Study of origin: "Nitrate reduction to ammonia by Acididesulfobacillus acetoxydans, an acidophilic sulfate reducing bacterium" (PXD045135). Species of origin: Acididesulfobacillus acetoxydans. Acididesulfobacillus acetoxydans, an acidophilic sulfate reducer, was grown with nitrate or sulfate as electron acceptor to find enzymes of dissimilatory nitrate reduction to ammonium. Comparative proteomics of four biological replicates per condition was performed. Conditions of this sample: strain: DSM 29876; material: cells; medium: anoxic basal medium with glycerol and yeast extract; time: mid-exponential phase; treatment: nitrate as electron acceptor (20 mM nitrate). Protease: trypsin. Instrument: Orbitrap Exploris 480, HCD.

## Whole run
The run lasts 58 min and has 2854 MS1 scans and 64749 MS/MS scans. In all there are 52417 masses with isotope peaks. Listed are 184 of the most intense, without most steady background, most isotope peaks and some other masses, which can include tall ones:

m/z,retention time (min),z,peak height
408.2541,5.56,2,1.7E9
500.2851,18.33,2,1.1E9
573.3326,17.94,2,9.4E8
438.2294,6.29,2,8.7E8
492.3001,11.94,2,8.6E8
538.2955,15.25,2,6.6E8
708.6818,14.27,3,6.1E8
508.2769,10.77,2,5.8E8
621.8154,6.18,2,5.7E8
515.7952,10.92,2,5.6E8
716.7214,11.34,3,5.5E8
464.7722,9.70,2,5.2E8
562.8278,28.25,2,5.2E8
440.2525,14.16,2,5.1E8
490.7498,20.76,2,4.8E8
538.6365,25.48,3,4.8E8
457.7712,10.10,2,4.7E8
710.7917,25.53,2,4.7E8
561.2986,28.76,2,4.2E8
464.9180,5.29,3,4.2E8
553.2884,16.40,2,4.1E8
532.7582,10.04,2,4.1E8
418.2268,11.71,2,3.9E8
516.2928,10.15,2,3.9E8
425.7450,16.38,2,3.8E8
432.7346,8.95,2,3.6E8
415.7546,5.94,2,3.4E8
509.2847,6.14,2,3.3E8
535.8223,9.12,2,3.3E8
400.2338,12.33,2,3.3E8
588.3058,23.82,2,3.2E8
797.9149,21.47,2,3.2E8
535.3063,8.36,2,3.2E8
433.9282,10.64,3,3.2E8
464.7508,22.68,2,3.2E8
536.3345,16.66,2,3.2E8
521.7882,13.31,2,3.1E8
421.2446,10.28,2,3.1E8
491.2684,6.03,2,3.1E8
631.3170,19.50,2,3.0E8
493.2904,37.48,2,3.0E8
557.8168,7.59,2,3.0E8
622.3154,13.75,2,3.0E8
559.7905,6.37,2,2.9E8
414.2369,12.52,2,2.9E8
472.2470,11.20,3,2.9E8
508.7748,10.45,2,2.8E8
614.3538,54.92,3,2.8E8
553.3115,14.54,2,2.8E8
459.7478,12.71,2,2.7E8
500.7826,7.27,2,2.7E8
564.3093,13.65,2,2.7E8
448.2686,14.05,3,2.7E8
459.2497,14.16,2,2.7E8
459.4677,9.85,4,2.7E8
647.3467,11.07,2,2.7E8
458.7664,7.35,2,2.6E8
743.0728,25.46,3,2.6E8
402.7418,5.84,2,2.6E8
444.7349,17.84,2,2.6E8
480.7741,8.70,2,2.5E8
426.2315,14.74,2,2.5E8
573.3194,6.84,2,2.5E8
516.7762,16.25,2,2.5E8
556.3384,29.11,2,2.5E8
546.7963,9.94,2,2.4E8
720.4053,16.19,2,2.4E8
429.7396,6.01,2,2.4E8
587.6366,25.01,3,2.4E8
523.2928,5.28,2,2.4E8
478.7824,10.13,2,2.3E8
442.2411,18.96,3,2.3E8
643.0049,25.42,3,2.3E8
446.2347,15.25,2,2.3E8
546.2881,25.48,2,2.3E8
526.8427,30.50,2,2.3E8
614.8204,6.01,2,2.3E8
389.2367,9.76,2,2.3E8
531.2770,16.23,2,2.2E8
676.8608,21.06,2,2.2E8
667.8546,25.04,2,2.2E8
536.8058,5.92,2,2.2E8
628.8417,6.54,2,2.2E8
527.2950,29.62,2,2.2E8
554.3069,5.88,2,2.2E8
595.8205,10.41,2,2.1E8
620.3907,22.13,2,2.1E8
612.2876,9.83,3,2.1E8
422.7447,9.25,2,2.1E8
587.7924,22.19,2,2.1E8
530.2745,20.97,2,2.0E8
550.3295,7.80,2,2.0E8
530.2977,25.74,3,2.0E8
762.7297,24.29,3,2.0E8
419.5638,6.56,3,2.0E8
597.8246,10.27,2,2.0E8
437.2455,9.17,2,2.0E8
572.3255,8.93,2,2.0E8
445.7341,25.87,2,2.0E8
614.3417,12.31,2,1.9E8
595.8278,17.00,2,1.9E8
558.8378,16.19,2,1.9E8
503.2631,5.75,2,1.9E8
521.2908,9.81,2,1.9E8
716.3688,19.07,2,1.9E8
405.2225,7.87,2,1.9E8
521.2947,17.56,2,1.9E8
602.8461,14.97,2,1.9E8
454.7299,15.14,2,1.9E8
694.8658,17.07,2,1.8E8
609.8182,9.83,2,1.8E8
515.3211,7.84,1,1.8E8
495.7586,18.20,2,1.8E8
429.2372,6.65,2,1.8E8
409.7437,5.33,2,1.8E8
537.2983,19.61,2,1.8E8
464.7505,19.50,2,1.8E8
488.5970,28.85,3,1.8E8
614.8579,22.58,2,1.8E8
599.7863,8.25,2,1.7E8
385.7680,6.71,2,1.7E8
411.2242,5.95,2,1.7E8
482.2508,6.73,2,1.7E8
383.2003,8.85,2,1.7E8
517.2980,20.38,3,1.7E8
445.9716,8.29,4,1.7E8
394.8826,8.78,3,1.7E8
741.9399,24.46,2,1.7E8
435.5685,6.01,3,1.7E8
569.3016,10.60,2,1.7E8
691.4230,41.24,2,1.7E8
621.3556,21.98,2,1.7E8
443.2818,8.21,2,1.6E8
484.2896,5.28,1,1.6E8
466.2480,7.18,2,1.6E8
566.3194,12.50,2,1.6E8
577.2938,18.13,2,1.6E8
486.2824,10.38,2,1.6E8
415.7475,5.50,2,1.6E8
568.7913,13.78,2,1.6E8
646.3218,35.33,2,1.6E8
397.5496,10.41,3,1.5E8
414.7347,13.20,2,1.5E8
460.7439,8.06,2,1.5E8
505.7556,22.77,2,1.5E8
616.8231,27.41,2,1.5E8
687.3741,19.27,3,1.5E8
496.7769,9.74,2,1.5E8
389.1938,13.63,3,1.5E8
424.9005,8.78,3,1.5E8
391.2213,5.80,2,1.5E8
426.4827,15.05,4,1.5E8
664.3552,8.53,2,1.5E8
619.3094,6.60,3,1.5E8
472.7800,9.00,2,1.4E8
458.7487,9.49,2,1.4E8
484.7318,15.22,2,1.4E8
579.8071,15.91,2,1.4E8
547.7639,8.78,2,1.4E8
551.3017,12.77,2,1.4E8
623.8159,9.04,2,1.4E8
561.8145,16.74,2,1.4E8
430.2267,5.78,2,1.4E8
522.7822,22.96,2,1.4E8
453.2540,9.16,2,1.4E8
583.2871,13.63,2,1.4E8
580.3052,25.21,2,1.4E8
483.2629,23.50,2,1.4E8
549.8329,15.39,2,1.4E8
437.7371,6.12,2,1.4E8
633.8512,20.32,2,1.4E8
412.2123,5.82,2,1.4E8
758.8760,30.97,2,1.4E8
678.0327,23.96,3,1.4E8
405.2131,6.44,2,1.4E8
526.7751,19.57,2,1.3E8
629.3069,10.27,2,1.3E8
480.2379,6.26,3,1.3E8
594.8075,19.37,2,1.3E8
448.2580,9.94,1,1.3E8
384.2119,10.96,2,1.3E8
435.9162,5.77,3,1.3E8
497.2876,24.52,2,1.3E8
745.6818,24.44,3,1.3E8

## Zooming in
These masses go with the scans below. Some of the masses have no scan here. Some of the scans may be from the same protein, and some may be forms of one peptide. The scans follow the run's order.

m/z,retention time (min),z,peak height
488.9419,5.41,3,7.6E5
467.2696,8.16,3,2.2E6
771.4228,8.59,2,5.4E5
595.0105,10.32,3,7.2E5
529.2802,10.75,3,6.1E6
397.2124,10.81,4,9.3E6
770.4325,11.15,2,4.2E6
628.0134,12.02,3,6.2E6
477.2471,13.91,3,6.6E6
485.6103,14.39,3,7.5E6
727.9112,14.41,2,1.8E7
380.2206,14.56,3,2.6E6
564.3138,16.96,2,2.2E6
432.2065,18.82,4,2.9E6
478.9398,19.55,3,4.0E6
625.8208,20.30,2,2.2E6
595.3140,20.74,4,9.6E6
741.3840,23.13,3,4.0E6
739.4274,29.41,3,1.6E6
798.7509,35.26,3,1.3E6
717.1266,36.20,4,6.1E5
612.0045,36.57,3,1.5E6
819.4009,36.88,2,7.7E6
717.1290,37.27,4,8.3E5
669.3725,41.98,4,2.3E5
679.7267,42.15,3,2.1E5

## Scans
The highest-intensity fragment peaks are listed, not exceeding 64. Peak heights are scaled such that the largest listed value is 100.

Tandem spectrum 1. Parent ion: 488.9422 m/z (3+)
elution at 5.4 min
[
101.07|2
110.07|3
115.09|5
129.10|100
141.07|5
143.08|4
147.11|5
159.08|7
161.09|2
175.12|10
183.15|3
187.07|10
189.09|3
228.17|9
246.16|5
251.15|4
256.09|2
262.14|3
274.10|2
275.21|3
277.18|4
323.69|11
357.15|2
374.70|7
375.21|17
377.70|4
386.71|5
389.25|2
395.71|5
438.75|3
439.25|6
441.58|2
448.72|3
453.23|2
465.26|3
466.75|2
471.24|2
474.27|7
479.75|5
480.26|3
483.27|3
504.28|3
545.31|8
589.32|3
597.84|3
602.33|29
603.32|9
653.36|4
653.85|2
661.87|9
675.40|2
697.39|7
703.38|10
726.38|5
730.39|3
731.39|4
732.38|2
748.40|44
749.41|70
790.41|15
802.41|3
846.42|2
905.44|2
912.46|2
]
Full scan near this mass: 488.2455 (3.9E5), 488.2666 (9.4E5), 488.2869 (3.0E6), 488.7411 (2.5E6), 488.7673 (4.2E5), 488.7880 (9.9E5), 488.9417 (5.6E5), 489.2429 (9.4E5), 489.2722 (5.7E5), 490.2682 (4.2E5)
Fragment matches: [(175.12, "y1 +R"), (277.18, "y4^2 +HKL"), (597.84, "y9^2"), (661.87, "y10^2 +Q"), (441.58, "y10^3"), (697.39, "y11^2 +A"), (465.26, "y11^3"), (143.08, "b2 +AA"), (912.46, "b8"), (589.32, "y9-NH3^2"), (653.36, "y10-NH3^2"), (115.09, "a2"), (483.27, "parent-NH3^3"), (101.07, "imm. Q"), (110.07, "imm. H")]
Interpretation: AAQIRDQEHKLR - fairly high
Source protein: ATP-dependent Clp protease ATP-binding subunit signature (DEACI_0692, A0A8S0VVS2)

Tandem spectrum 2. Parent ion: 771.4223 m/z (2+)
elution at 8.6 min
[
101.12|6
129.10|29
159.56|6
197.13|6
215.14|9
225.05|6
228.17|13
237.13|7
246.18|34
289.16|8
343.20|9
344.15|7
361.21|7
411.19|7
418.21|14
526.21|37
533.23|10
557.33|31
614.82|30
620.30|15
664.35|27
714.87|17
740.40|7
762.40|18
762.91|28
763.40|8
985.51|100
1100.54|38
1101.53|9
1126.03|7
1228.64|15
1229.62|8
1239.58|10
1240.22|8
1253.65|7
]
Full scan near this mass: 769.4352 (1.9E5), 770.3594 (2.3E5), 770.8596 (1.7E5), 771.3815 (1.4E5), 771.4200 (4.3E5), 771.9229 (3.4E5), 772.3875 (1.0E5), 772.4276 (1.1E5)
Fragment matches: [(289.16, "y2 +NR"), (418.21, "y3 +E"), (533.23, "y4 +D"), (985.51, "y8"), (1100.54, "y9 +D"), (1228.64, "y10 +K"), (614.82, "y10^2"), (664.35, "y11^2 +V"), (714.87, "y12^2 +T"), (215.14, "b2 +LT"), (557.33, "b5 +VKD"), (1253.65, "b11"), (197.13, "b2-H2O"), (762.40, "parent-H2O^2"), (762.91, "parent-NH3^2"), (228.17, "internal VK"), (343.20, "internal VKD")]
Interpretation: LTVKDPNKIDENR - high
Source protein: PTS system N-acetylglucosamine-specific EIICB component (DEACI_2004, A0A8S0WPX7)

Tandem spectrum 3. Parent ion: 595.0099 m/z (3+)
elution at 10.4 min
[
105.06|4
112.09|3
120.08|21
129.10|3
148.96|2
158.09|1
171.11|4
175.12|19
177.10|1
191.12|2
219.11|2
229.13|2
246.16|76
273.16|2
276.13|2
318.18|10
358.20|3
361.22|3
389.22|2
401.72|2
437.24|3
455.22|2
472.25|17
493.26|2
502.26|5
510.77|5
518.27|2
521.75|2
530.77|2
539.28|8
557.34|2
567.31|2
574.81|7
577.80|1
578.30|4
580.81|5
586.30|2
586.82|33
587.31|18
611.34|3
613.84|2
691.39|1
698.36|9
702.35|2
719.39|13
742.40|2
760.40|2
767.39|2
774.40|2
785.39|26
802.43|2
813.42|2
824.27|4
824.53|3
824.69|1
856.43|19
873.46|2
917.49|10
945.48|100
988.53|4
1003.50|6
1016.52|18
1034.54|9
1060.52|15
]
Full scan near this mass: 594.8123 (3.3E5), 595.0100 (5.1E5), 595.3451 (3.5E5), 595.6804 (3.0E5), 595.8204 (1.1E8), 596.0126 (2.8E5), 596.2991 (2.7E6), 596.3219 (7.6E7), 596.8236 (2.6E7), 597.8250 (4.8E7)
Fragment matches: [(774.40, "y6"), (613.84, "y10^2"), (557.34, "b5"), (129.10, "y1-H2O"), (112.09, "imm. R-NH3")]
Interpretation: LTVKDPNKIDENRLK - low
Source protein: PTS system N-acetylglucosamine-specific EIICB component (DEACI_2004, A0A8S0WPX7), if the peptide is right
Likely co-fragmented peptide: LGFASSRPEAR [z=2] - b2 171.11, y1 175.12, y2 246.16, b3 318.18, y4 472.25, b7 719.39, y8 873.46, b9 945.48, b10 1016.52

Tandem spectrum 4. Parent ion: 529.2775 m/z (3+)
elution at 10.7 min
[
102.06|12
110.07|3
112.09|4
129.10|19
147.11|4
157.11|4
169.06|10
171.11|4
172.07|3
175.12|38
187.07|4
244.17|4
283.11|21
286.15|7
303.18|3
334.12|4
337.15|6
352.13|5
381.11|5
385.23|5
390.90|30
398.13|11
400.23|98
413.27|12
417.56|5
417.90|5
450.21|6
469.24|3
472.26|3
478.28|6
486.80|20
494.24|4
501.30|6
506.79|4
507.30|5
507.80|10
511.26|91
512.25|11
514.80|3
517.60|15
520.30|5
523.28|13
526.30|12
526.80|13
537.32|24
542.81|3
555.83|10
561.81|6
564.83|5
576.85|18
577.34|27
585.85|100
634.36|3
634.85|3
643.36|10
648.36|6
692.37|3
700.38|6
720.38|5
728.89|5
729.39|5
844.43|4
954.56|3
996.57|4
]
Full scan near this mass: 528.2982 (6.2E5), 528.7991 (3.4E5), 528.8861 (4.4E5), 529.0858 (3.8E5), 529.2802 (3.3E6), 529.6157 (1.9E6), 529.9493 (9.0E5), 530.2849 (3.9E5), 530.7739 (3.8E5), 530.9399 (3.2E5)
Fragment matches: [(175.12, "y1 +R"), (413.27, "y7^2"), (486.80, "y8^2 +F"), (537.32, "y9^2 +T"), (585.85, "y10^2 +P"), (643.36, "y11^2 +D"), (700.38, "y12^2 +N"), (728.89, "y13^2 +G"), (187.07, "b2 +EG"), (157.11, "y1-H2O"), (478.28, "y8-NH3^2"), (576.85, "y10-H2O^2"), (577.34, "y10-NH3^2"), (634.36, "y11-H2O^2"), (634.85, "y11-NH3^2"), (720.38, "y13-NH3^2"), (169.06, "b2-H2O"), (283.11, "b3-H2O"), (398.13, "b4-H2O"), (102.06, "a1"), (523.28, "parent-H2O^3"), (172.07, "internal GN"), (112.09, "imm. R-NH3"), (729.39, "y13^2+i")]
Interpretation: EGNDPTFGARPLRR - fairly high
Source protein: ATP-dependent Clp protease ATP-binding subunit signature (DEACI_0692, A0A8S0VVS2)

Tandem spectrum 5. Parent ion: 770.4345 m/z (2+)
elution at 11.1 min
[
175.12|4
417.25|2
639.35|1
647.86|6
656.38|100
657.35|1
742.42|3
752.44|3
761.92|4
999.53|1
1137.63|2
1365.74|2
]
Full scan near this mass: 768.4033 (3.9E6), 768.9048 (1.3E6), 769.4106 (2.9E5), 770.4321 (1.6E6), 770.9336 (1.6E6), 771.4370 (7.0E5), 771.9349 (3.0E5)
Fragment matches: [(175.12, "y1 +R"), (417.25, "y3 +IE"), (656.38, "y11^2"), (1365.74, "b12"), (657.35, "y5-NH3"), (999.53, "y8-NH3"), (647.86, "y11-NH3^2"), (761.92, "parent-NH3^2")]
Interpretation: LDPVVGREKEIER - fairly high
Source protein: ATP-dependent Clp protease ATP-binding subunit signature (DEACI_0692, A0A8S0VVS2)

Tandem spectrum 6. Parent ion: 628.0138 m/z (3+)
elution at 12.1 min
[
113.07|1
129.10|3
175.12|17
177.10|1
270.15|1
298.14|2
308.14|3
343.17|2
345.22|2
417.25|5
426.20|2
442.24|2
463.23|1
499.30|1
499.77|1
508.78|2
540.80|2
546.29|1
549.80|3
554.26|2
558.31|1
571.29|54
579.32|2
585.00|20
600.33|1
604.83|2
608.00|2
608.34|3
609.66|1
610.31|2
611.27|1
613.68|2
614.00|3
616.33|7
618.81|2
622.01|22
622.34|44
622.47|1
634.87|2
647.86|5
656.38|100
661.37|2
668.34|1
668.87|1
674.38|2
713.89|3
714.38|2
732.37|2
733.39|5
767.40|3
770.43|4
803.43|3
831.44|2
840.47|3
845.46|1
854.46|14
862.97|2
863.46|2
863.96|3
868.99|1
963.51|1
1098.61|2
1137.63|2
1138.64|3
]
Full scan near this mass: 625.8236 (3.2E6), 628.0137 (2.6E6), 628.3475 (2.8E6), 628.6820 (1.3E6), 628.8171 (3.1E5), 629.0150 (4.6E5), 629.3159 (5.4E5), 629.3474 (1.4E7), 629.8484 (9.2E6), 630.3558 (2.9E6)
Relative to scan 5, the neutral mass is about 342.17 Da heavier. Recurring here: scan 5's y1, y3 and y11^2.
Fragment matches: [(175.12, "y1 +R"), (417.25, "y3 +IE"), (546.29, "y4 +E"), (674.38, "y5 +K"), (803.43, "y6 +E"), (508.78, "y8^2 +GR"), (558.31, "y9^2 +V"), (656.38, "y11^2 +PV"), (713.89, "y12^2 +D"), (770.43, "y13^2 +L"), (585.00, "y15^3 +GR"), (343.17, "b3 +EGR"), (571.29, "b5 +LD"), (668.34, "b6 +P"), (767.40, "b7 +V"), (604.83, "b11^2"), (668.87, "b12^2 +K"), (733.39, "b13^2 +E"), (854.46, "b15^2 +IE"), (499.77, "y8-H2O^2"), (1098.61, "y9-NH3"), (549.80, "y9-NH3^2"), (647.86, "y11-NH3^2"), (554.26, "b5-NH3"), (845.46, "b15-H2O^2"), (622.01, "parent-H2O^3"), (622.34, "parent-NH3^3"), (442.24, "internal GRLD")]
Interpretation: EGRLDPVVGREKEIER - high
Source protein: ATP-dependent Clp protease ATP-binding subunit signature (DEACI_0692, A0A8S0VVS2)

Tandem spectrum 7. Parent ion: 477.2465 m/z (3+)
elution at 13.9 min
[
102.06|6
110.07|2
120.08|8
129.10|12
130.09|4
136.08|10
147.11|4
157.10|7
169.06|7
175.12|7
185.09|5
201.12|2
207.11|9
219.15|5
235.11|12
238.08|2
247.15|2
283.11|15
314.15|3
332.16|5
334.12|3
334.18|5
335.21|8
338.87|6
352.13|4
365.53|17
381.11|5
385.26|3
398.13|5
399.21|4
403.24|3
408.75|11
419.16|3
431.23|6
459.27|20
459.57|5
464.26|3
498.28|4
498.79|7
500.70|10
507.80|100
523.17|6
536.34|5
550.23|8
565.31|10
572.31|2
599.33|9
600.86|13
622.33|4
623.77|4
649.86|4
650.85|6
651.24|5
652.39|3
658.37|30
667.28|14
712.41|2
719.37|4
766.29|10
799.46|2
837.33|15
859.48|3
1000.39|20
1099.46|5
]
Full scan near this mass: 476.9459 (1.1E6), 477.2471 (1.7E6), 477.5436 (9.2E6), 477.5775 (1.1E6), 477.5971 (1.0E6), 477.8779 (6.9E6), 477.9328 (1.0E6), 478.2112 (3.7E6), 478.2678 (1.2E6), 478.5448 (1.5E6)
Against scan 4, this peptide measures about 156.09 Da lighter. Recurring here: that scan's y1. Moved by the same mass, divided by the ion's charge: that scan's y7^2 to 335.21 (y6^2 here), y8^2 to 408.75 (y7^2 here), y9^2 to 459.27 (y8^2 here), y10^2 to 507.80 (y9^2 here), y11^2 to 565.31 (y10^2 here).
Fragment matches: [(175.12, "y1 +R"), (385.26, "y3 +PL"), (335.21, "y6^2 +GAR"), (408.75, "y7^2 +F"), (459.27, "y8^2 +T"), (507.80, "y9^2 +P"), (565.31, "y10^2 +D"), (622.33, "y11^2 +N"), (650.85, "y12^2 +G"), (652.39, "y6-NH3"), (799.46, "y7-NH3"), (498.79, "y9-H2O^2"), (169.06, "b2-H2O"), (283.11, "b3-H2O"), (398.13, "b4-H2O"), (102.06, "a1"), (120.08, "imm. F")]
Interpretation: EGNDPTFGARPLR - high
Source protein: ATP-dependent Clp protease ATP-binding subunit signature (DEACI_0692, A0A8S0VVS2)
Likely co-fragmented peptide: KTNVEFITVHSR [z=3] - y3 399.21, y4 498.28, b5 572.31, y5 599.33, y6 712.41, b6 719.37, y7 859.48

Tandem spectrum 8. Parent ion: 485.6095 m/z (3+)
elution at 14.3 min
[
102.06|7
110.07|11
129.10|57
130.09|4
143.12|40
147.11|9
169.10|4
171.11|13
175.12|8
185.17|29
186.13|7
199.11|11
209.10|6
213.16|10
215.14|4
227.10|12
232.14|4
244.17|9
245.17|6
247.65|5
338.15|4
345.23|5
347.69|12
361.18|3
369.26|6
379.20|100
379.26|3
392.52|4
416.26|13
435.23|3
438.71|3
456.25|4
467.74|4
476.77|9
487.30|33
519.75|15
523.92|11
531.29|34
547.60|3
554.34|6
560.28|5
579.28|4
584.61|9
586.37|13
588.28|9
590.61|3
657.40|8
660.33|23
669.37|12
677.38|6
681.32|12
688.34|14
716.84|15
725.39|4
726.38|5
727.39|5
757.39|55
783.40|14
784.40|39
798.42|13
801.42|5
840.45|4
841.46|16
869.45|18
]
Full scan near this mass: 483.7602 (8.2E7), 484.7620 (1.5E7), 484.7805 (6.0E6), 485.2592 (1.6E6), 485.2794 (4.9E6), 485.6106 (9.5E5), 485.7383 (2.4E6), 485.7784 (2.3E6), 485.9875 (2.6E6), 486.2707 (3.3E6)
Fragment matches: [(175.12, "y1 +R"), (345.23, "y3 +VA"), (416.26, "y4 +A"), (487.30, "y5 +A"), (586.37, "y6 +V"), (657.40, "y7 +A"), (369.26, "b3 +RVI"), (554.34, "b5 +GQ"), (669.37, "b6 +D"), (798.42, "b7 +E"), (869.45, "b8 +A"), (435.23, "b8^2"), (841.46, "a8"), (102.06, "imm. E")]
Interpretation: RVIGQDEAVAAVAR - high
Source protein: ATP-dependent Clp protease ATP-binding subunit signature (DEACI_0692, A0A8S0VVS2)
Likely co-fragmented peptide: LVPEGIEGR [z=2] - b2 213.16, y2 232.14, y3 361.18, y5 531.29, y6 660.33, y7 757.39

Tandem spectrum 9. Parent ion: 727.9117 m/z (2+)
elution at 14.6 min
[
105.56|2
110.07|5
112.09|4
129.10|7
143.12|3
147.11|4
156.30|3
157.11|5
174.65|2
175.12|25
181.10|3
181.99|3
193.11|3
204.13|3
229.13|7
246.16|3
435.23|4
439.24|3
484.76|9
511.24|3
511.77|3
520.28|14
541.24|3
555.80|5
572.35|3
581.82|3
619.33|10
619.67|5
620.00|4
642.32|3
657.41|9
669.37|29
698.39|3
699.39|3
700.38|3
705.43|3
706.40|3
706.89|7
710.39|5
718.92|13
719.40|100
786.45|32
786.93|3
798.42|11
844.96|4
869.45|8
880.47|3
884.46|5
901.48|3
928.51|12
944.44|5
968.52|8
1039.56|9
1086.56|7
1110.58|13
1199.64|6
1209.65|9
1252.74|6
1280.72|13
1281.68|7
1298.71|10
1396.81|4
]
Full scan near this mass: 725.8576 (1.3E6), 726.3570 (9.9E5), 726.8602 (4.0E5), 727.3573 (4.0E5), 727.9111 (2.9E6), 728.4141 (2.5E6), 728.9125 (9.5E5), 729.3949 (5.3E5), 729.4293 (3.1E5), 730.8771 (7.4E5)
The same neutral mass as scan 8, in a different charge state and at about the same time. Recurring here: that scan's b6, b7, b8, b8^2, y1 and y7.
Fragment matches: [(175.12, "y1 +R"), (246.16, "y2 +A"), (657.41, "y7"), (786.45, "y8 +E"), (901.48, "y9 +D"), (1086.56, "y11 +GQ"), (1199.64, "y12 +I"), (1298.71, "y13 +V"), (669.37, "b6"), (798.42, "b7 +E"), (869.45, "b8 +A"), (435.23, "b8^2"), (968.52, "b9 +V"), (484.76, "b9^2"), (1039.56, "b10 +A"), (520.28, "b10^2"), (1110.58, "b11 +A"), (555.80, "b11^2"), (1209.65, "b12 +V"), (1280.72, "b13 +A"), (157.11, "y1-H2O"), (229.13, "y2-NH3"), (884.46, "y9-NH3"), (1281.68, "y13-NH3"), (511.77, "b10-NH3^2"), (719.40, "parent-NH3^2"), (112.09, "imm. R-NH3")]
Interpretation: RVIGQDEAVAAVAR - high
Source protein: ATP-dependent Clp protease ATP-binding subunit signature (DEACI_0692, A0A8S0VVS2)

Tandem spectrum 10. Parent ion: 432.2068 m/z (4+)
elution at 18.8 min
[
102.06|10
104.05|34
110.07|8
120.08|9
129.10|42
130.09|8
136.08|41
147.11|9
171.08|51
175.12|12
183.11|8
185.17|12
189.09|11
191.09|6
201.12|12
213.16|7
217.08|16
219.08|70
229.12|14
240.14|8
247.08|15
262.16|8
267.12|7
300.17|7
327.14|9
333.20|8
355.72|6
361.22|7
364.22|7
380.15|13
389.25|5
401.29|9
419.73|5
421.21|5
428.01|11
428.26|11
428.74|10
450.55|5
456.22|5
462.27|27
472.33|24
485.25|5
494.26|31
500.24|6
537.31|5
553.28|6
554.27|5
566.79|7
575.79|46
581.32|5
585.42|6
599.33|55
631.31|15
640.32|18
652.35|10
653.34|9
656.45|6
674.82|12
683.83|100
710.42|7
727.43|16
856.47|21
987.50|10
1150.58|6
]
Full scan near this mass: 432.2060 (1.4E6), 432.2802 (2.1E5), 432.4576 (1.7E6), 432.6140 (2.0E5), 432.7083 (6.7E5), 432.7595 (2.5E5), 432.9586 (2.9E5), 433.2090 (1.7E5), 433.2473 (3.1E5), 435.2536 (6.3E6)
Fragment matches: [(175.12, "y1 +R"), (361.22, "y3 +VS"), (462.27, "y4 +T"), (599.33, "y5 +H"), (300.17, "y5^2"), (727.43, "y6 +K"), (364.22, "y6^2"), (856.47, "y7 +E"), (428.74, "y7^2"), (987.50, "y8 +M"), (494.26, "y8^2"), (1150.58, "y9 +Y"), (575.79, "y9^2"), (640.32, "y10^2 +E"), (683.83, "y11^2 +S"), (456.22, "y11^3"), (229.12, "b2 +ID"), (581.32, "y5-H2O"), (419.73, "y7-H2O^2"), (485.25, "y8-H2O^2"), (566.79, "y9-H2O^2"), (631.31, "y10-H2O^2"), (674.82, "y11-H2O^2"), (201.12, "a2"), (189.09, "internal SE-CO"), (191.09, "internal MS-CO"), (217.08, "internal SE"), (219.08, "internal MS"), (247.08, "internal DM"), (380.15, "internal SEY"), (102.06, "imm. E"), (104.05, "imm. M"), (110.07, "imm. H"), (136.08, "imm. Y")]
Interpretation: IDMSEYMEKHTVSR - high
Source protein: ATP-dependent Clp protease ATP-binding subunit signature (DEACI_0692, A0A8S0VVS2)
Likely co-fragmented peptide: GKKVPEALAILR [z=3] - y3 401.29, y4 472.33, y6 656.45, b7 710.42

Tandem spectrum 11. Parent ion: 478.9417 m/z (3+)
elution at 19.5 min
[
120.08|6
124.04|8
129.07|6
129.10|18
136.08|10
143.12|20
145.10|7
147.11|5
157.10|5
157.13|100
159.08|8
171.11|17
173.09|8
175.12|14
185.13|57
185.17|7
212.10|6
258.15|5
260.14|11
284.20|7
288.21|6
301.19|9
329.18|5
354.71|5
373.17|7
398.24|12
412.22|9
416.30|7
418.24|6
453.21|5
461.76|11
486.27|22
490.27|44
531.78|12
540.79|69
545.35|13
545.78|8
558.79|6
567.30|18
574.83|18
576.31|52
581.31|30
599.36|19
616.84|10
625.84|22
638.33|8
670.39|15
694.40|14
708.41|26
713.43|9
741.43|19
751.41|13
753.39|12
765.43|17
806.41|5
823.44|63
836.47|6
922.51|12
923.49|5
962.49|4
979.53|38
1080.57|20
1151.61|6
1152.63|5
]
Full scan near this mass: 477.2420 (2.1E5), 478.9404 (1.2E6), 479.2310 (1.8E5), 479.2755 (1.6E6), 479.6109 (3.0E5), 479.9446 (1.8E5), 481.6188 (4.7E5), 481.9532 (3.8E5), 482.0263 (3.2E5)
Fragment matches: [(175.12, "y1 +R"), (288.21, "y2 +I"), (416.30, "y3 +K"), (545.35, "y4 +E"), (708.41, "y5 +Y"), (354.71, "y5^2"), (823.44, "y6 +D"), (412.22, "y6^2"), (922.51, "y7 +V"), (461.76, "y7^2"), (979.53, "y8 +G"), (490.27, "y8^2"), (1080.57, "y9 +T"), (540.79, "y9^2"), (1151.61, "y10 +A"), (576.31, "y10^2"), (625.84, "y11^2 +V"), (185.13, "b2 +AL"), (284.20, "b3 +V"), (806.41, "y6-NH3"), (962.49, "y8-NH3"), (531.78, "y9-H2O^2"), (567.30, "y10-H2O^2"), (616.84, "y11-H2O^2"), (157.13, "a2"), (129.10, "internal GV-CO"), (143.12, "internal VA-CO"), (145.10, "internal AT-CO"), (157.10, "internal GV"), (159.08, "internal TG"), (171.11, "internal VA"), (173.09, "internal AT"), (258.15, "internal EK"), (329.18, "internal VATG"), (373.17, "internal TGVD"), (136.08, "imm. Y")]
Interpretation: ALVATGVDYEKIR - high
Source protein: ATP-dependent Clp protease ATP-binding subunit signature (DEACI_0692, A0A8S0VVS2)
Likely co-fragmented peptide: RSLELAAIYDRK [z=3] - y1 147.11, y3 418.24, b4 486.27, y4 581.31, b5 599.36, b6 670.39, b7 741.43, y6 765.43, y7 836.47

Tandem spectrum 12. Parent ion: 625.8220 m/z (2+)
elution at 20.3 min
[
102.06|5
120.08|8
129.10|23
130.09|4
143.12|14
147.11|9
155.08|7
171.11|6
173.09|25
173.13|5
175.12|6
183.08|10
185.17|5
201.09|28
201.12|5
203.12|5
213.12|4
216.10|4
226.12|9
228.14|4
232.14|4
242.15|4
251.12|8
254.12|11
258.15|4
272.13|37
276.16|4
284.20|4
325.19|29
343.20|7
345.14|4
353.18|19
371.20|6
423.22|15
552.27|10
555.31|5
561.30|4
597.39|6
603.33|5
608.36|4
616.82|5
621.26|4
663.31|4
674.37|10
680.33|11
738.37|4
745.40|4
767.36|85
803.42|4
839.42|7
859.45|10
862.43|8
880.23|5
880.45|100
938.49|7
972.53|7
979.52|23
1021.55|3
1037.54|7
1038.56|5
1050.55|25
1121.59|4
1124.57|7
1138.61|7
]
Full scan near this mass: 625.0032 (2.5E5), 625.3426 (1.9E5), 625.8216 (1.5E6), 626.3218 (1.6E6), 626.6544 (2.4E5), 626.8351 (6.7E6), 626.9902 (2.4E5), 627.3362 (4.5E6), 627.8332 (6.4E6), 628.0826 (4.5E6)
Fragment matches: [(147.11, "y1 +K"), (276.16, "y2 +E"), (423.22, "y3 +F"), (552.27, "y4 +E"), (680.33, "y5 +Q"), (767.36, "y6 +S"), (880.45, "y7 +L"), (979.52, "y8 +V"), (1050.55, "y9 +A"), (1121.59, "y10 +A"), (561.30, "y10^2"), (201.09, "b2 +EA"), (272.13, "b3 +A"), (371.20, "b4 +V"), (129.10, "y1-H2O"), (130.09, "y1-NH3"), (258.15, "y2-H2O"), (663.31, "y5-NH3"), (862.43, "y7-H2O"), (183.08, "b2-H2O"), (254.12, "b3-H2O"), (353.18, "b4-H2O"), (102.06, "a1"), (173.09, "a2"), (343.20, "a4"), (616.82, "parent-H2O^2"), (143.12, "internal AV-CO"), (171.11, "internal AV"), (173.13, "internal LS-CO"), (201.12, "internal LS"), (216.10, "internal SQ"), (242.15, "internal AAV"), (284.20, "internal AVL"), (345.14, "internal SQE"), (120.08, "imm. F")]
Interpretation: EAAVLSQEFEK - high
Source protein: ATP-dependent Clp protease ATP-binding subunit signature (DEACI_0692, A0A8S0VVS2)

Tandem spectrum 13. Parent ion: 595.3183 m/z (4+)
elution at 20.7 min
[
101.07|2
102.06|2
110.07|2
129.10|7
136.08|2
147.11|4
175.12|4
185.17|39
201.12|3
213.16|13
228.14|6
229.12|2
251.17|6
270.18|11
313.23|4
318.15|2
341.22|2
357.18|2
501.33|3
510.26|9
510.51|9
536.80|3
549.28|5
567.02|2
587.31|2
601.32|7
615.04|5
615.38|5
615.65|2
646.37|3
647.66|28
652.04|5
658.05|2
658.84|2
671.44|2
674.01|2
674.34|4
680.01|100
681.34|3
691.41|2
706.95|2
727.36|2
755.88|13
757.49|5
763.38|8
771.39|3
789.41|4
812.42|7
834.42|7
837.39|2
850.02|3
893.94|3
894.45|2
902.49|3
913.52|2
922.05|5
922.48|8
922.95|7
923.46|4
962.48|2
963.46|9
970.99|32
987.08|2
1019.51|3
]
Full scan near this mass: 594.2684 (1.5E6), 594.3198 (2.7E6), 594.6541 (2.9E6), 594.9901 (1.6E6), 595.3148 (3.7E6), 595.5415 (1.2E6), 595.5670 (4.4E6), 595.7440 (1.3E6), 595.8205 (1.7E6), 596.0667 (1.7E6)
Fragment matches: [(175.12, "y1 +R"), (501.33, "y4 +AVR"), (251.17, "y4^2"), (536.80, "y10^2"), (601.32, "y11^2 +E"), (658.84, "y12^2 +D"), (727.36, "y13^2 +H"), (755.88, "y14^2 +G"), (812.42, "y15^2 +I"), (893.94, "y16^2 +Y"), (970.99, "y18^2 +PG"), (647.66, "y18^3"), (1019.51, "y19^2 +P"), (680.01, "y19^3"), (213.16, "b2 +LV"), (270.18, "b3 +G"), (341.22, "b4 +A"), (962.48, "y18-NH3^2"), (185.17, "a2"), (313.23, "a4"), (318.15, "internal PGY"), (101.07, "imm. Q"), (102.06, "imm. E"), (110.07, "imm. H"), (136.08, "imm. Y")]
Interpretation: LVGAPPGYIGHDEGGQLTDAVRR - high
Source protein: ATP-dependent Clp protease ATP-binding subunit signature (DEACI_0692, A0A8S0VVS2)
Likely co-fragmented peptide: LNEADVTAAMR [z=2] - b2 228.14, b3 357.18, y5 549.28, y7 763.38, y8 834.42, y9 963.46

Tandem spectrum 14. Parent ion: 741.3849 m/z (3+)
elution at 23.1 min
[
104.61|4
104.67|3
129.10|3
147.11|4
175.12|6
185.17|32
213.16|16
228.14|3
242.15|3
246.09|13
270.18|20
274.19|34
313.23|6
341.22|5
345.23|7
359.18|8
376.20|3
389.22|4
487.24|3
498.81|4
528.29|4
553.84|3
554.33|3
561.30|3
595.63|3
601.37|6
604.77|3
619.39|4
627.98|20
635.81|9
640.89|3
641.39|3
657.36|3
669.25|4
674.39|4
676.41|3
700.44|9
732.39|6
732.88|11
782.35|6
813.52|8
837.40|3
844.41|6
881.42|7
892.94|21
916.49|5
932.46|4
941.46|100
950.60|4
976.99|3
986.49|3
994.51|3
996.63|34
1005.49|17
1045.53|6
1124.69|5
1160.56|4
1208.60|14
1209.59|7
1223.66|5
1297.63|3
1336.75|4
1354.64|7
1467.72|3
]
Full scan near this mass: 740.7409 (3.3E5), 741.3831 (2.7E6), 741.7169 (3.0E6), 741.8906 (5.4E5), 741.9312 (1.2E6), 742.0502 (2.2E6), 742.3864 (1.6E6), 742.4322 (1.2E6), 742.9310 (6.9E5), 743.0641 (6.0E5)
Relative to scan 13, this peptide measures about 156.11 Da lighter. Recurring here: that scan's b2, b3, b4 and y1. Moved by the same mass, divided by the ion's charge: scan 13's y4 to 345.23 (y3 here), y18^2 to 892.94 (y17^2 here), y19^2 to 941.46 (y18^2 here).
Fragment matches: [(175.12, "y1 +R"), (274.19, "y2 +V"), (345.23, "y3 +A"), (561.30, "y5 +TD"), (674.39, "y6 +L"), (916.49, "y9 +GGQ"), (1045.53, "y10 +E"), (1160.56, "y11 +D"), (1297.63, "y12 +H"), (1354.64, "y13 +G"), (1467.72, "y14 +I"), (844.41, "y16^2 +GY"), (892.94, "y17^2 +P"), (941.46, "y18^2 +P"), (976.99, "y19^2 +A"), (1005.49, "y20^2 +G"), (213.16, "b2 +LV"), (270.18, "b3 +G"), (341.22, "b4 +A"), (657.36, "y6-NH3"), (932.46, "y18-H2O^2"), (185.17, "a2"), (313.23, "a4"), (228.14, "internal VGA"), (242.15, "internal QL"), (528.29, "internal PPGYI")]
Interpretation: LVGAPPGYIGHDEGGQLTDAVR - high
Source protein: ATP-dependent Clp protease ATP-binding subunit signature (DEACI_0692, A0A8S0VVS2)
Likely co-fragmented peptide: MNIQPLGDRVVIK [z=2] - y1 147.11, b2 246.09, b3 359.18, b4 487.24, y9 996.63, y10 1124.69, b11 1223.66, b12 1336.75

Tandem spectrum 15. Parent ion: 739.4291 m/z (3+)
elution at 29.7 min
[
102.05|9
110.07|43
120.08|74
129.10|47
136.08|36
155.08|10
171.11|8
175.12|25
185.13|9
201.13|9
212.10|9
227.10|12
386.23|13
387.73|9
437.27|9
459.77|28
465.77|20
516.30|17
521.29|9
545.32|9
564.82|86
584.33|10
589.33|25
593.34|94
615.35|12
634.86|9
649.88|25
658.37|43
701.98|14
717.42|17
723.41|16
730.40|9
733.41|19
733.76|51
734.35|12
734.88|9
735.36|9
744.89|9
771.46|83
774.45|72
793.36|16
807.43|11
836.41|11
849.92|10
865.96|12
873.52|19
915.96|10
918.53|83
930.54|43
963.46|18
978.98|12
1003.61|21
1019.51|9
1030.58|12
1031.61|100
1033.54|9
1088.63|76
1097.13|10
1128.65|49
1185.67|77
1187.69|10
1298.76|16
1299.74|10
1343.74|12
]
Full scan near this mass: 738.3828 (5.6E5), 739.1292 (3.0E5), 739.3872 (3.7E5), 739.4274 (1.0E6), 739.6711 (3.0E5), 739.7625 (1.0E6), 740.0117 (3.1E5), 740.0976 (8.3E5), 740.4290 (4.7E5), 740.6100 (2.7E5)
Fragment matches: [(175.12, "y1 +R"), (589.33, "y5"), (717.42, "y6 +K"), (774.45, "y7 +G"), (387.73, "y7^2"), (873.52, "y8 +V"), (437.27, "y8^2"), (930.54, "y9 +G"), (465.77, "y9^2"), (1128.65, "y11 +PT"), (564.82, "y11^2"), (1298.76, "y13 +LG"), (649.88, "y13^2"), (723.41, "y14^2 +F"), (1030.58, "y20^2"), (658.37, "b6"), (771.46, "b7 +I"), (386.23, "b7^2"), (918.53, "b8 +F"), (459.77, "b8^2"), (1031.61, "b9 +L"), (516.30, "b9^2"), (1088.63, "b10 +G"), (1185.67, "b11 +P"), (593.34, "b11^2"), (1343.74, "b13 +TG"), (584.33, "b11-H2O^2"), (634.86, "b12-H2O^2"), (1003.61, "a9"), (733.41, "parent-H2O^3"), (733.76, "parent-NH3^3"), (155.08, "internal GP"), (171.11, "internal IG"), (185.13, "internal LA"), (102.05, "imm. E"), (120.08, "imm. F")]
Interpretation: RPIGSFIFLGPTGVGKTELAR - low / RPLGSFLFLGPTGVGKTELAR - low
The sequence fits with Ile and with Leu.
Source protein: ATP-dependent Clp protease ATP-binding subunit signature (DEACI_0692, A0A8S0VVS2)

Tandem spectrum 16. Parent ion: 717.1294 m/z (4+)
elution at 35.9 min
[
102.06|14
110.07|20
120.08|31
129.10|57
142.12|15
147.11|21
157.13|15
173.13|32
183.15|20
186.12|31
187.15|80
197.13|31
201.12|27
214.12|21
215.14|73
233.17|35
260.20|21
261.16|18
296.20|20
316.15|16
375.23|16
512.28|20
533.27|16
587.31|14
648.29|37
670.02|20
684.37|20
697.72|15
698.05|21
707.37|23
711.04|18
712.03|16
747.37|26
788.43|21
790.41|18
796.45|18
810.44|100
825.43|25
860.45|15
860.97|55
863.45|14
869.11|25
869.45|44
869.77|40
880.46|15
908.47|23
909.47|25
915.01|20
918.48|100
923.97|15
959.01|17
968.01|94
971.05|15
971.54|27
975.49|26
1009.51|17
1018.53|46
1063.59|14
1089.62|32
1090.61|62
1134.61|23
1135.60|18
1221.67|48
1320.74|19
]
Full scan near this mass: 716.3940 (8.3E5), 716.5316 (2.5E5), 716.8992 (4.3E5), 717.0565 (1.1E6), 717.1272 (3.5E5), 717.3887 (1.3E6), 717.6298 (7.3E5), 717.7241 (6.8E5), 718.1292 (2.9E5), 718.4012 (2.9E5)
Fragment matches: [(533.27, "y5"), (648.29, "y6 +D"), (747.37, "y7 +V"), (860.45, "y8 +L"), (975.49, "y9 +D"), (880.46, "y16^2"), (587.31, "y16^3"), (201.12, "b2 +LS"), (316.15, "b3 +D"), (173.13, "a2"), (102.06, "imm. E"), (120.08, "imm. F")]
Interpretation: LSDRYISDRFLPDKAIDLVDEAASR - fairly high
Source protein: ATP-dependent Clp protease ATP-binding subunit signature (DEACI_0692, A0A8S0VVS2)
Likely co-fragmented peptide: ITVDTPAMVSAFKYLHDLK [z=3] - y1 147.11, b2 215.14, y2 260.20, y3 375.23, y4 512.28, y8 1063.59, y10 1221.67, y11 1320.74

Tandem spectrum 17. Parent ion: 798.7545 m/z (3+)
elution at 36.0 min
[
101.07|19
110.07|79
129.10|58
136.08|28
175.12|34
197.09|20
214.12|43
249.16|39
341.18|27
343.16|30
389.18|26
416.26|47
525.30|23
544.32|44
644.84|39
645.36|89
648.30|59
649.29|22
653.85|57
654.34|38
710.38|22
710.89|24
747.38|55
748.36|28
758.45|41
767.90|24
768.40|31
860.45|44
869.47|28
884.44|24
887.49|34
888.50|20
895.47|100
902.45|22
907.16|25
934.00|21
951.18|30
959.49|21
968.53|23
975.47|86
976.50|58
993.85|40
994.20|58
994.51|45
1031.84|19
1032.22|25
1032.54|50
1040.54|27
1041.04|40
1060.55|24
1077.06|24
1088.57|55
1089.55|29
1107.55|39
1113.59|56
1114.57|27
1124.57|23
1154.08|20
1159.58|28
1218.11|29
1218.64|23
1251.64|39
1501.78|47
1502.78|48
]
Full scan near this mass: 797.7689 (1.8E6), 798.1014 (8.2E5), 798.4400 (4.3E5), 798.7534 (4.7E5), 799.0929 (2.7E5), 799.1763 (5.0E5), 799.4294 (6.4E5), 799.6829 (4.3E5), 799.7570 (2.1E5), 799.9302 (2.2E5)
Compared with scan 16, the neutral mass is about 471.25 Da lighter. The peaks in common include that scan's y6, y7, y8 and y9.
Fragment matches: [(175.12, "y1 +R"), (648.30, "y6"), (747.38, "y7 +V"), (860.45, "y8 +L"), (975.47, "y9 +D"), (1088.57, "y10 +I"), (1159.58, "y11 +A"), (895.47, "b7"), (1107.55, "b9 +PD"), (653.85, "b11^2 +KA"), (710.38, "b12^2 +I"), (767.90, "b13^2 +D"), (1089.55, "b9-H2O"), (1218.64, "b10-NH3"), (644.84, "b11-H2O^2"), (249.16, "a2"), (341.18, "internal PDK"), (525.30, "internal PDKAI"), (136.08, "imm. Y"), (710.89, "b12^2+i"), (768.40, "b13^2+i")]
Interpretation: YISDRFLPDKAIDLVDEAASR - fairly high
Source protein: ATP-dependent Clp protease ATP-binding subunit signature (DEACI_0692, A0A8S0VVS2)
Likely co-fragmented peptide: VNEMLARLPGFVNLHPYQPEELTQGALR [z=4] - b2 214.12, b3 343.16, y4 416.26, y5 544.32, y7 758.45, y10 1113.59, y13 1501.78

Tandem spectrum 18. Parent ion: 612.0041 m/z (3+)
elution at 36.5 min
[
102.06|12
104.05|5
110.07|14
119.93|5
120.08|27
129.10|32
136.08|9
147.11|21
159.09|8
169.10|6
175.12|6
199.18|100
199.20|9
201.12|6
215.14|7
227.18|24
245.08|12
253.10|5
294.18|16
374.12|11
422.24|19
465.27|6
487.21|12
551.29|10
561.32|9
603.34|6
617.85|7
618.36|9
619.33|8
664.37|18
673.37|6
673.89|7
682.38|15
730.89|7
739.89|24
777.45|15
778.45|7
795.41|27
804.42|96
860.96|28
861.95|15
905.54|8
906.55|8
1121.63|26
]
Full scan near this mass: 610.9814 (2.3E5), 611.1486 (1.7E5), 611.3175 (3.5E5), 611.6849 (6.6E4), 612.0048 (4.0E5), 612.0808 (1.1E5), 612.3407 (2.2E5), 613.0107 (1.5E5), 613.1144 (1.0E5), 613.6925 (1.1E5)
Fragment matches: [(147.11, "y1 +K"), (294.18, "y2 +F"), (422.24, "y4 +GA"), (551.29, "y5 +E"), (664.37, "y6 +L"), (777.45, "y7 +I"), (905.54, "y8 +K"), (1121.63, "y10 +SE"), (561.32, "y10^2"), (617.85, "y11^2 +L"), (682.38, "y12^2 +E"), (739.89, "y13^2 +D"), (804.42, "y14^2 +E"), (860.96, "y15^2 +I"), (227.18, "b2 +LI"), (129.10, "y1-H2O"), (673.37, "y12-H2O^2"), (730.89, "y13-H2O^2"), (795.41, "y14-H2O^2"), (199.18, "a2"), (201.12, "internal LS"), (245.08, "internal ED"), (374.12, "internal EDE"), (487.21, "internal IEDE"), (102.06, "imm. E"), (120.08, "imm. F"), (618.36, "y11^2+i")]
Interpretation: LIEDELSEKILEGAFK - high
Source protein: ATP-dependent Clp protease ATP-binding subunit signature (DEACI_0692, A0A8S0VVS2)

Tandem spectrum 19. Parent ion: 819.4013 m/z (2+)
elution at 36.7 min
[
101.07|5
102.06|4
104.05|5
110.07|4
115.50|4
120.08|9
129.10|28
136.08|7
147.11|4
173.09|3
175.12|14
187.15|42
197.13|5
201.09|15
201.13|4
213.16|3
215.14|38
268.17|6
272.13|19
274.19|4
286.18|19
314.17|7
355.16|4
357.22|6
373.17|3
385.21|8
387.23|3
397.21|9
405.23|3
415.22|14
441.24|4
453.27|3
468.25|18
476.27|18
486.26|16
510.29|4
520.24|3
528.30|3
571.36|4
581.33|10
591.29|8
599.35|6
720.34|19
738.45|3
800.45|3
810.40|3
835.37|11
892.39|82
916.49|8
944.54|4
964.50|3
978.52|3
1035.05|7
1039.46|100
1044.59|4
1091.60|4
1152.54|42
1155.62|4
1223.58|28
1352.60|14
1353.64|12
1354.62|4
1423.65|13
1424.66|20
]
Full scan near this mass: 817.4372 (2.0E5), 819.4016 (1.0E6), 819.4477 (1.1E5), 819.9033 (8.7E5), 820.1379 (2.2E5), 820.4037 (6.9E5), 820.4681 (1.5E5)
Fragment matches: [(175.12, "y1 +R"), (274.19, "y2 +V"), (405.23, "y3 +M"), (476.27, "y4 +A"), (591.29, "y5 +D"), (720.34, "y6 +E"), (835.37, "y7 +D"), (892.39, "y8 +G"), (1039.46, "y9 +F"), (520.24, "y9^2"), (1152.54, "y10 +L"), (1223.58, "y11 +A"), (1423.65, "y13 +AE"), (215.14, "b2 +TL"), (286.18, "b3 +A"), (415.22, "b4 +E"), (486.26, "b5 +A"), (599.35, "b6 +L"), (197.13, "b2-H2O"), (268.17, "b3-H2O"), (397.21, "b4-H2O"), (468.25, "b5-H2O"), (581.33, "b6-H2O"), (187.15, "a2"), (387.23, "a4"), (173.09, "internal AE-CO"), (201.09, "internal AE"), (272.13, "internal AEA"), (314.17, "internal LAE"), (385.21, "internal LAEA"), (102.06, "imm. E"), (104.05, "imm. M"), (120.08, "imm. F"), (1424.66, "y13+i")]
Interpretation: TLAEALFGDEDAMVR - high
Source protein: ATP-dependent Clp protease ATP-binding subunit signature (DEACI_0692, A0A8S0VVS2)

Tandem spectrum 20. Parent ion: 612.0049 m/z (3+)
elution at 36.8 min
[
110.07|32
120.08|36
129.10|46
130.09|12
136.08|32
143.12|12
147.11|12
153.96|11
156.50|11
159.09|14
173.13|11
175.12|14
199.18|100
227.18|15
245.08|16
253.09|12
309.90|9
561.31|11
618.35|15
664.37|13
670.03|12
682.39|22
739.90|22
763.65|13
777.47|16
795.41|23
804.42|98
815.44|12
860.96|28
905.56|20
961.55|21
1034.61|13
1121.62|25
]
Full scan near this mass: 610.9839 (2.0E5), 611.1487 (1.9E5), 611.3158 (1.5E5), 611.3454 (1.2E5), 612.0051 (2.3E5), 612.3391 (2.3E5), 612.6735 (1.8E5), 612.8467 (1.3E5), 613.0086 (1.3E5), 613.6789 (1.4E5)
Same precursor as scan 18 and at about the same time. Recurring here: scan 18's y6, y7, y10, y10^2, y12^2, y13^2, y14^2 and y15^2.
Fragment matches: [(147.11, "y1 +K"), (664.37, "y6"), (777.47, "y7 +I"), (905.56, "y8 +K"), (1034.61, "y9 +E"), (1121.62, "y10 +S"), (561.31, "y10^2"), (682.39, "y12^2 +EL"), (739.90, "y13^2 +D"), (804.42, "y14^2 +E"), (860.96, "y15^2 +I"), (227.18, "b2 +LI"), (129.10, "y1-H2O"), (130.09, "y1-NH3"), (795.41, "y14-H2O^2"), (199.18, "a2"), (245.08, "internal ED"), (120.08, "imm. F")]
Interpretation: LIEDELSEKILEGAFK - high
Source protein: ATP-dependent Clp protease ATP-binding subunit signature (DEACI_0692, A0A8S0VVS2)

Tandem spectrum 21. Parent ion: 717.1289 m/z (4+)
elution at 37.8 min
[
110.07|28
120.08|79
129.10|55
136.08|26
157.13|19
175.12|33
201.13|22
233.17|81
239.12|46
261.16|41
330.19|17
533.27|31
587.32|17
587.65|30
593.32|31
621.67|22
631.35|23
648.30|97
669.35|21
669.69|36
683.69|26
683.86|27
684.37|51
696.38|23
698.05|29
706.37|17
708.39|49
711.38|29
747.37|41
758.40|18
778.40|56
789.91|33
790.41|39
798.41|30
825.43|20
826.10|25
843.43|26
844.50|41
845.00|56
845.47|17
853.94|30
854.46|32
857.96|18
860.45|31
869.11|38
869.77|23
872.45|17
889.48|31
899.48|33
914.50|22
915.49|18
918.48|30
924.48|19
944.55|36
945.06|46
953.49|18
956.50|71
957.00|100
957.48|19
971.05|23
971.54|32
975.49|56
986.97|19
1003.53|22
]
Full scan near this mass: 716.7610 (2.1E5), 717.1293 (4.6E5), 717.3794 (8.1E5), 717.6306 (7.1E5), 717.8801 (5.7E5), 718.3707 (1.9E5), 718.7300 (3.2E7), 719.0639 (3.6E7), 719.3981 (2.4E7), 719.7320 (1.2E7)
Same precursor as scan 16, but 2 min later. The peaks in common include that scan's b2, y5, y6, y7, y8, y9 and y16^3.
Fragment matches: [(175.12, "y1 +R"), (533.27, "y5"), (648.30, "y6 +D"), (747.37, "y7 +V"), (860.45, "y8 +L"), (975.49, "y9 +D"), (587.32, "y16^3"), (201.13, "b2 +LS"), (683.86, "b11^2"), (789.91, "b13^2 +PD"), (853.94, "b14^2 +K"), (889.48, "b15^2 +A"), (593.32, "b15^3"), (1003.53, "b17^2 +ID"), (669.35, "b17^3"), (778.40, "b20^3 +LVD"), (843.43, "y8-NH3"), (957.48, "y9-H2O"), (798.41, "y15-NH3^2"), (120.08, "imm. F"), (136.08, "imm. Y"), (587.65, "y16^3+i"), (790.41, "b13^2+i")]
Interpretation: LSDRYISDRFLPDKAIDLVDEAASR - high
Source protein: ATP-dependent Clp protease ATP-binding subunit signature (DEACI_0692, A0A8S0VVS2)

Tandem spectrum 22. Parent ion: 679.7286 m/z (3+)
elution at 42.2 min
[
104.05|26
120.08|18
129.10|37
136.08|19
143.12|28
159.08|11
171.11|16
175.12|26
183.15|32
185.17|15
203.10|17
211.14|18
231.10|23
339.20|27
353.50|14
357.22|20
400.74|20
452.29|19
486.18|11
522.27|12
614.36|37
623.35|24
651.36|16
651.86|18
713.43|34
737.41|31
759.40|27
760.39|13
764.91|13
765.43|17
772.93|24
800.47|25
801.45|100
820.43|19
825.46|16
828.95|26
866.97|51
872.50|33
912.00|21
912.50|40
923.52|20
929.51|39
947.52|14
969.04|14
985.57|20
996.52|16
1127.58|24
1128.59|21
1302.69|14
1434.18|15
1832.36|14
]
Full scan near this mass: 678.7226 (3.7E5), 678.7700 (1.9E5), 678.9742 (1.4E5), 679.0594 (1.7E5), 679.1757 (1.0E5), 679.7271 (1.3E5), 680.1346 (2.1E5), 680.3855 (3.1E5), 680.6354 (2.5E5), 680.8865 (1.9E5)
Fragment matches: [(175.12, "y1 +R"), (713.43, "y6"), (357.22, "y6^2"), (800.47, "y7 +S"), (400.74, "y7^2"), (929.51, "y8 +E"), (1302.69, "y11 +MEL"), (651.86, "y11^2"), (764.91, "y13^2 +IL"), (828.95, "y14^2 +Q"), (171.11, "b2 +GL"), (912.50, "y8-NH3"), (820.43, "y14-NH3^2"), (923.52, "b17-NH3^2"), (143.12, "a2"), (339.20, "internal PIQ"), (452.29, "internal LPIQ"), (104.05, "imm. M")]
Interpretation: GLPIQILMELESPEAIKR - fairly high
Source protein: HTH-type transcriptional activator CmpR (DEACI_2559, A0A8S0W3Q0)

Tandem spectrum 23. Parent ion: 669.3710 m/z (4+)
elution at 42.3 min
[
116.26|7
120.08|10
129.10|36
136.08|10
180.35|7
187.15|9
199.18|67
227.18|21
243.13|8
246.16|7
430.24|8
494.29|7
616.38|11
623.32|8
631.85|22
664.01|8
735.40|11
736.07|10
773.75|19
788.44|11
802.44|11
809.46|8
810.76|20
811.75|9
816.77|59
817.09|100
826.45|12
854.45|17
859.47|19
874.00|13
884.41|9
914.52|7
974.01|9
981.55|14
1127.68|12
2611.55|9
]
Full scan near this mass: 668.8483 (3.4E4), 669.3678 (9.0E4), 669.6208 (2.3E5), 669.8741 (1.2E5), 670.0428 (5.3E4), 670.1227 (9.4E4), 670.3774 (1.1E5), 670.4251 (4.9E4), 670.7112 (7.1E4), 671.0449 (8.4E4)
Fragment matches: [(246.16, "y2 +AR"), (616.38, "y5 +KIE"), (788.44, "y7 +GD"), (859.47, "y8 +A"), (430.24, "y8^2"), (494.29, "y9^2 +K"), (631.85, "y12^2 +GAF"), (809.46, "y15^2 +ILE"), (981.55, "y18^2 +SEK"), (773.75, "y21^3 +DEL"), (816.77, "y22^3 +E"), (854.45, "y23^3 +I"), (227.18, "b2 +LI"), (735.40, "b13^2"), (199.18, "a2"), (120.08, "imm. F")]
Interpretation: LIEDELSEKILEGAFKAGDKIEAR - high
Source protein: ATP-dependent Clp protease ATP-binding subunit signature (DEACI_0692, A0A8S0VVS2)

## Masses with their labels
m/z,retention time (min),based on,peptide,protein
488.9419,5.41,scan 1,AAQIRDQEHKLR,ATP-dependent Clp protease ATP-binding subunit signature (A0A8S0VVS2)
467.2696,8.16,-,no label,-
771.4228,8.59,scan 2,LTVKDPNKIDENR,PTS system N-acetylglucosamine-specific EIICB component (A0A8S0WPX7)
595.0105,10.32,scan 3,LTVKDPNKIDENRLK (uncertain),"PTS system N-acetylglucosamine-specific EIICB component (A0A8S0WPX7), if the peptide is right"
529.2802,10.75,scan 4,EGNDPTFGARPLRR,ATP-dependent Clp protease ATP-binding subunit signature (A0A8S0VVS2)
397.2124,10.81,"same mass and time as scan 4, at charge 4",EGNDPTFGARPLRR,ATP-dependent Clp protease ATP-binding subunit signature (A0A8S0VVS2)
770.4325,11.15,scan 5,LDPVVGREKEIER,ATP-dependent Clp protease ATP-binding subunit signature (A0A8S0VVS2)
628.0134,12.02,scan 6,EGRLDPVVGREKEIER,ATP-dependent Clp protease ATP-binding subunit signature (A0A8S0VVS2)
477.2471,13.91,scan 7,EGNDPTFGARPLR,ATP-dependent Clp protease ATP-binding subunit signature (A0A8S0VVS2)
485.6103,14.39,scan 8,RVIGQDEAVAAVAR,ATP-dependent Clp protease ATP-binding subunit signature (A0A8S0VVS2)
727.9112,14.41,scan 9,RVIGQDEAVAAVAR,ATP-dependent Clp protease ATP-binding subunit signature (A0A8S0VVS2)
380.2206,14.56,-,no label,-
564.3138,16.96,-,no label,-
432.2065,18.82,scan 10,IDMSEYMEKHTVSR,ATP-dependent Clp protease ATP-binding subunit signature (A0A8S0VVS2)
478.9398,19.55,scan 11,ALVATGVDYEKIR,ATP-dependent Clp protease ATP-binding subunit signature (A0A8S0VVS2)
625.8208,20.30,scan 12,EAAVLSQEFEK,ATP-dependent Clp protease ATP-binding subunit signature (A0A8S0VVS2)
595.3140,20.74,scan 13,LVGAPPGYIGHDEGGQLTDAVRR,ATP-dependent Clp protease ATP-binding subunit signature (A0A8S0VVS2)
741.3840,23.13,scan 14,LVGAPPGYIGHDEGGQLTDAVR,ATP-dependent Clp protease ATP-binding subunit signature (A0A8S0VVS2)
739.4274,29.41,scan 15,RPIGSFIFLGPTGVGKTELAR (I or L uncertain),ATP-dependent Clp protease ATP-binding subunit signature (A0A8S0VVS2)
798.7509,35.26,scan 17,YISDRFLPDKAIDLVDEAASR,ATP-dependent Clp protease ATP-binding subunit signature (A0A8S0VVS2)
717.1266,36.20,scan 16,LSDRYISDRFLPDKAIDLVDEAASR,ATP-dependent Clp protease ATP-binding subunit signature (A0A8S0VVS2)
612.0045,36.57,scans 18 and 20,LIEDELSEKILEGAFK,ATP-dependent Clp protease ATP-binding subunit signature (A0A8S0VVS2)
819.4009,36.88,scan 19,TLAEALFGDEDAMVR,ATP-dependent Clp protease ATP-binding subunit signature (A0A8S0VVS2)
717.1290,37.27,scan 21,LSDRYISDRFLPDKAIDLVDEAASR,ATP-dependent Clp protease ATP-binding subunit signature (A0A8S0VVS2)
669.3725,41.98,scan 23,LIEDELSEKILEGAFKAGDKIEAR,ATP-dependent Clp protease ATP-binding subunit signature (A0A8S0VVS2)
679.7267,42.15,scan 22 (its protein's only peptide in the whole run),GLPIQILMELESPEAIKR,HTH-type transcriptional activator CmpR (A0A8S0W3Q0) (rests on one peptide)

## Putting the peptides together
- Scans 1, 4, 5, 6, 7, 8, 9, 10, 11, 12, 13, 14, 15, 16, 17, 18, 19, 20, 21 and 23: 17 peptides of ATP-dependent Clp protease ATP-binding subunit signature (DEACI_0692, A0A8S0VVS2). These scans cover residues 48-60, 185-200, 386-410, 437-459, 518-531, 545-617, 763-776 and 781-804 of its 815 residues.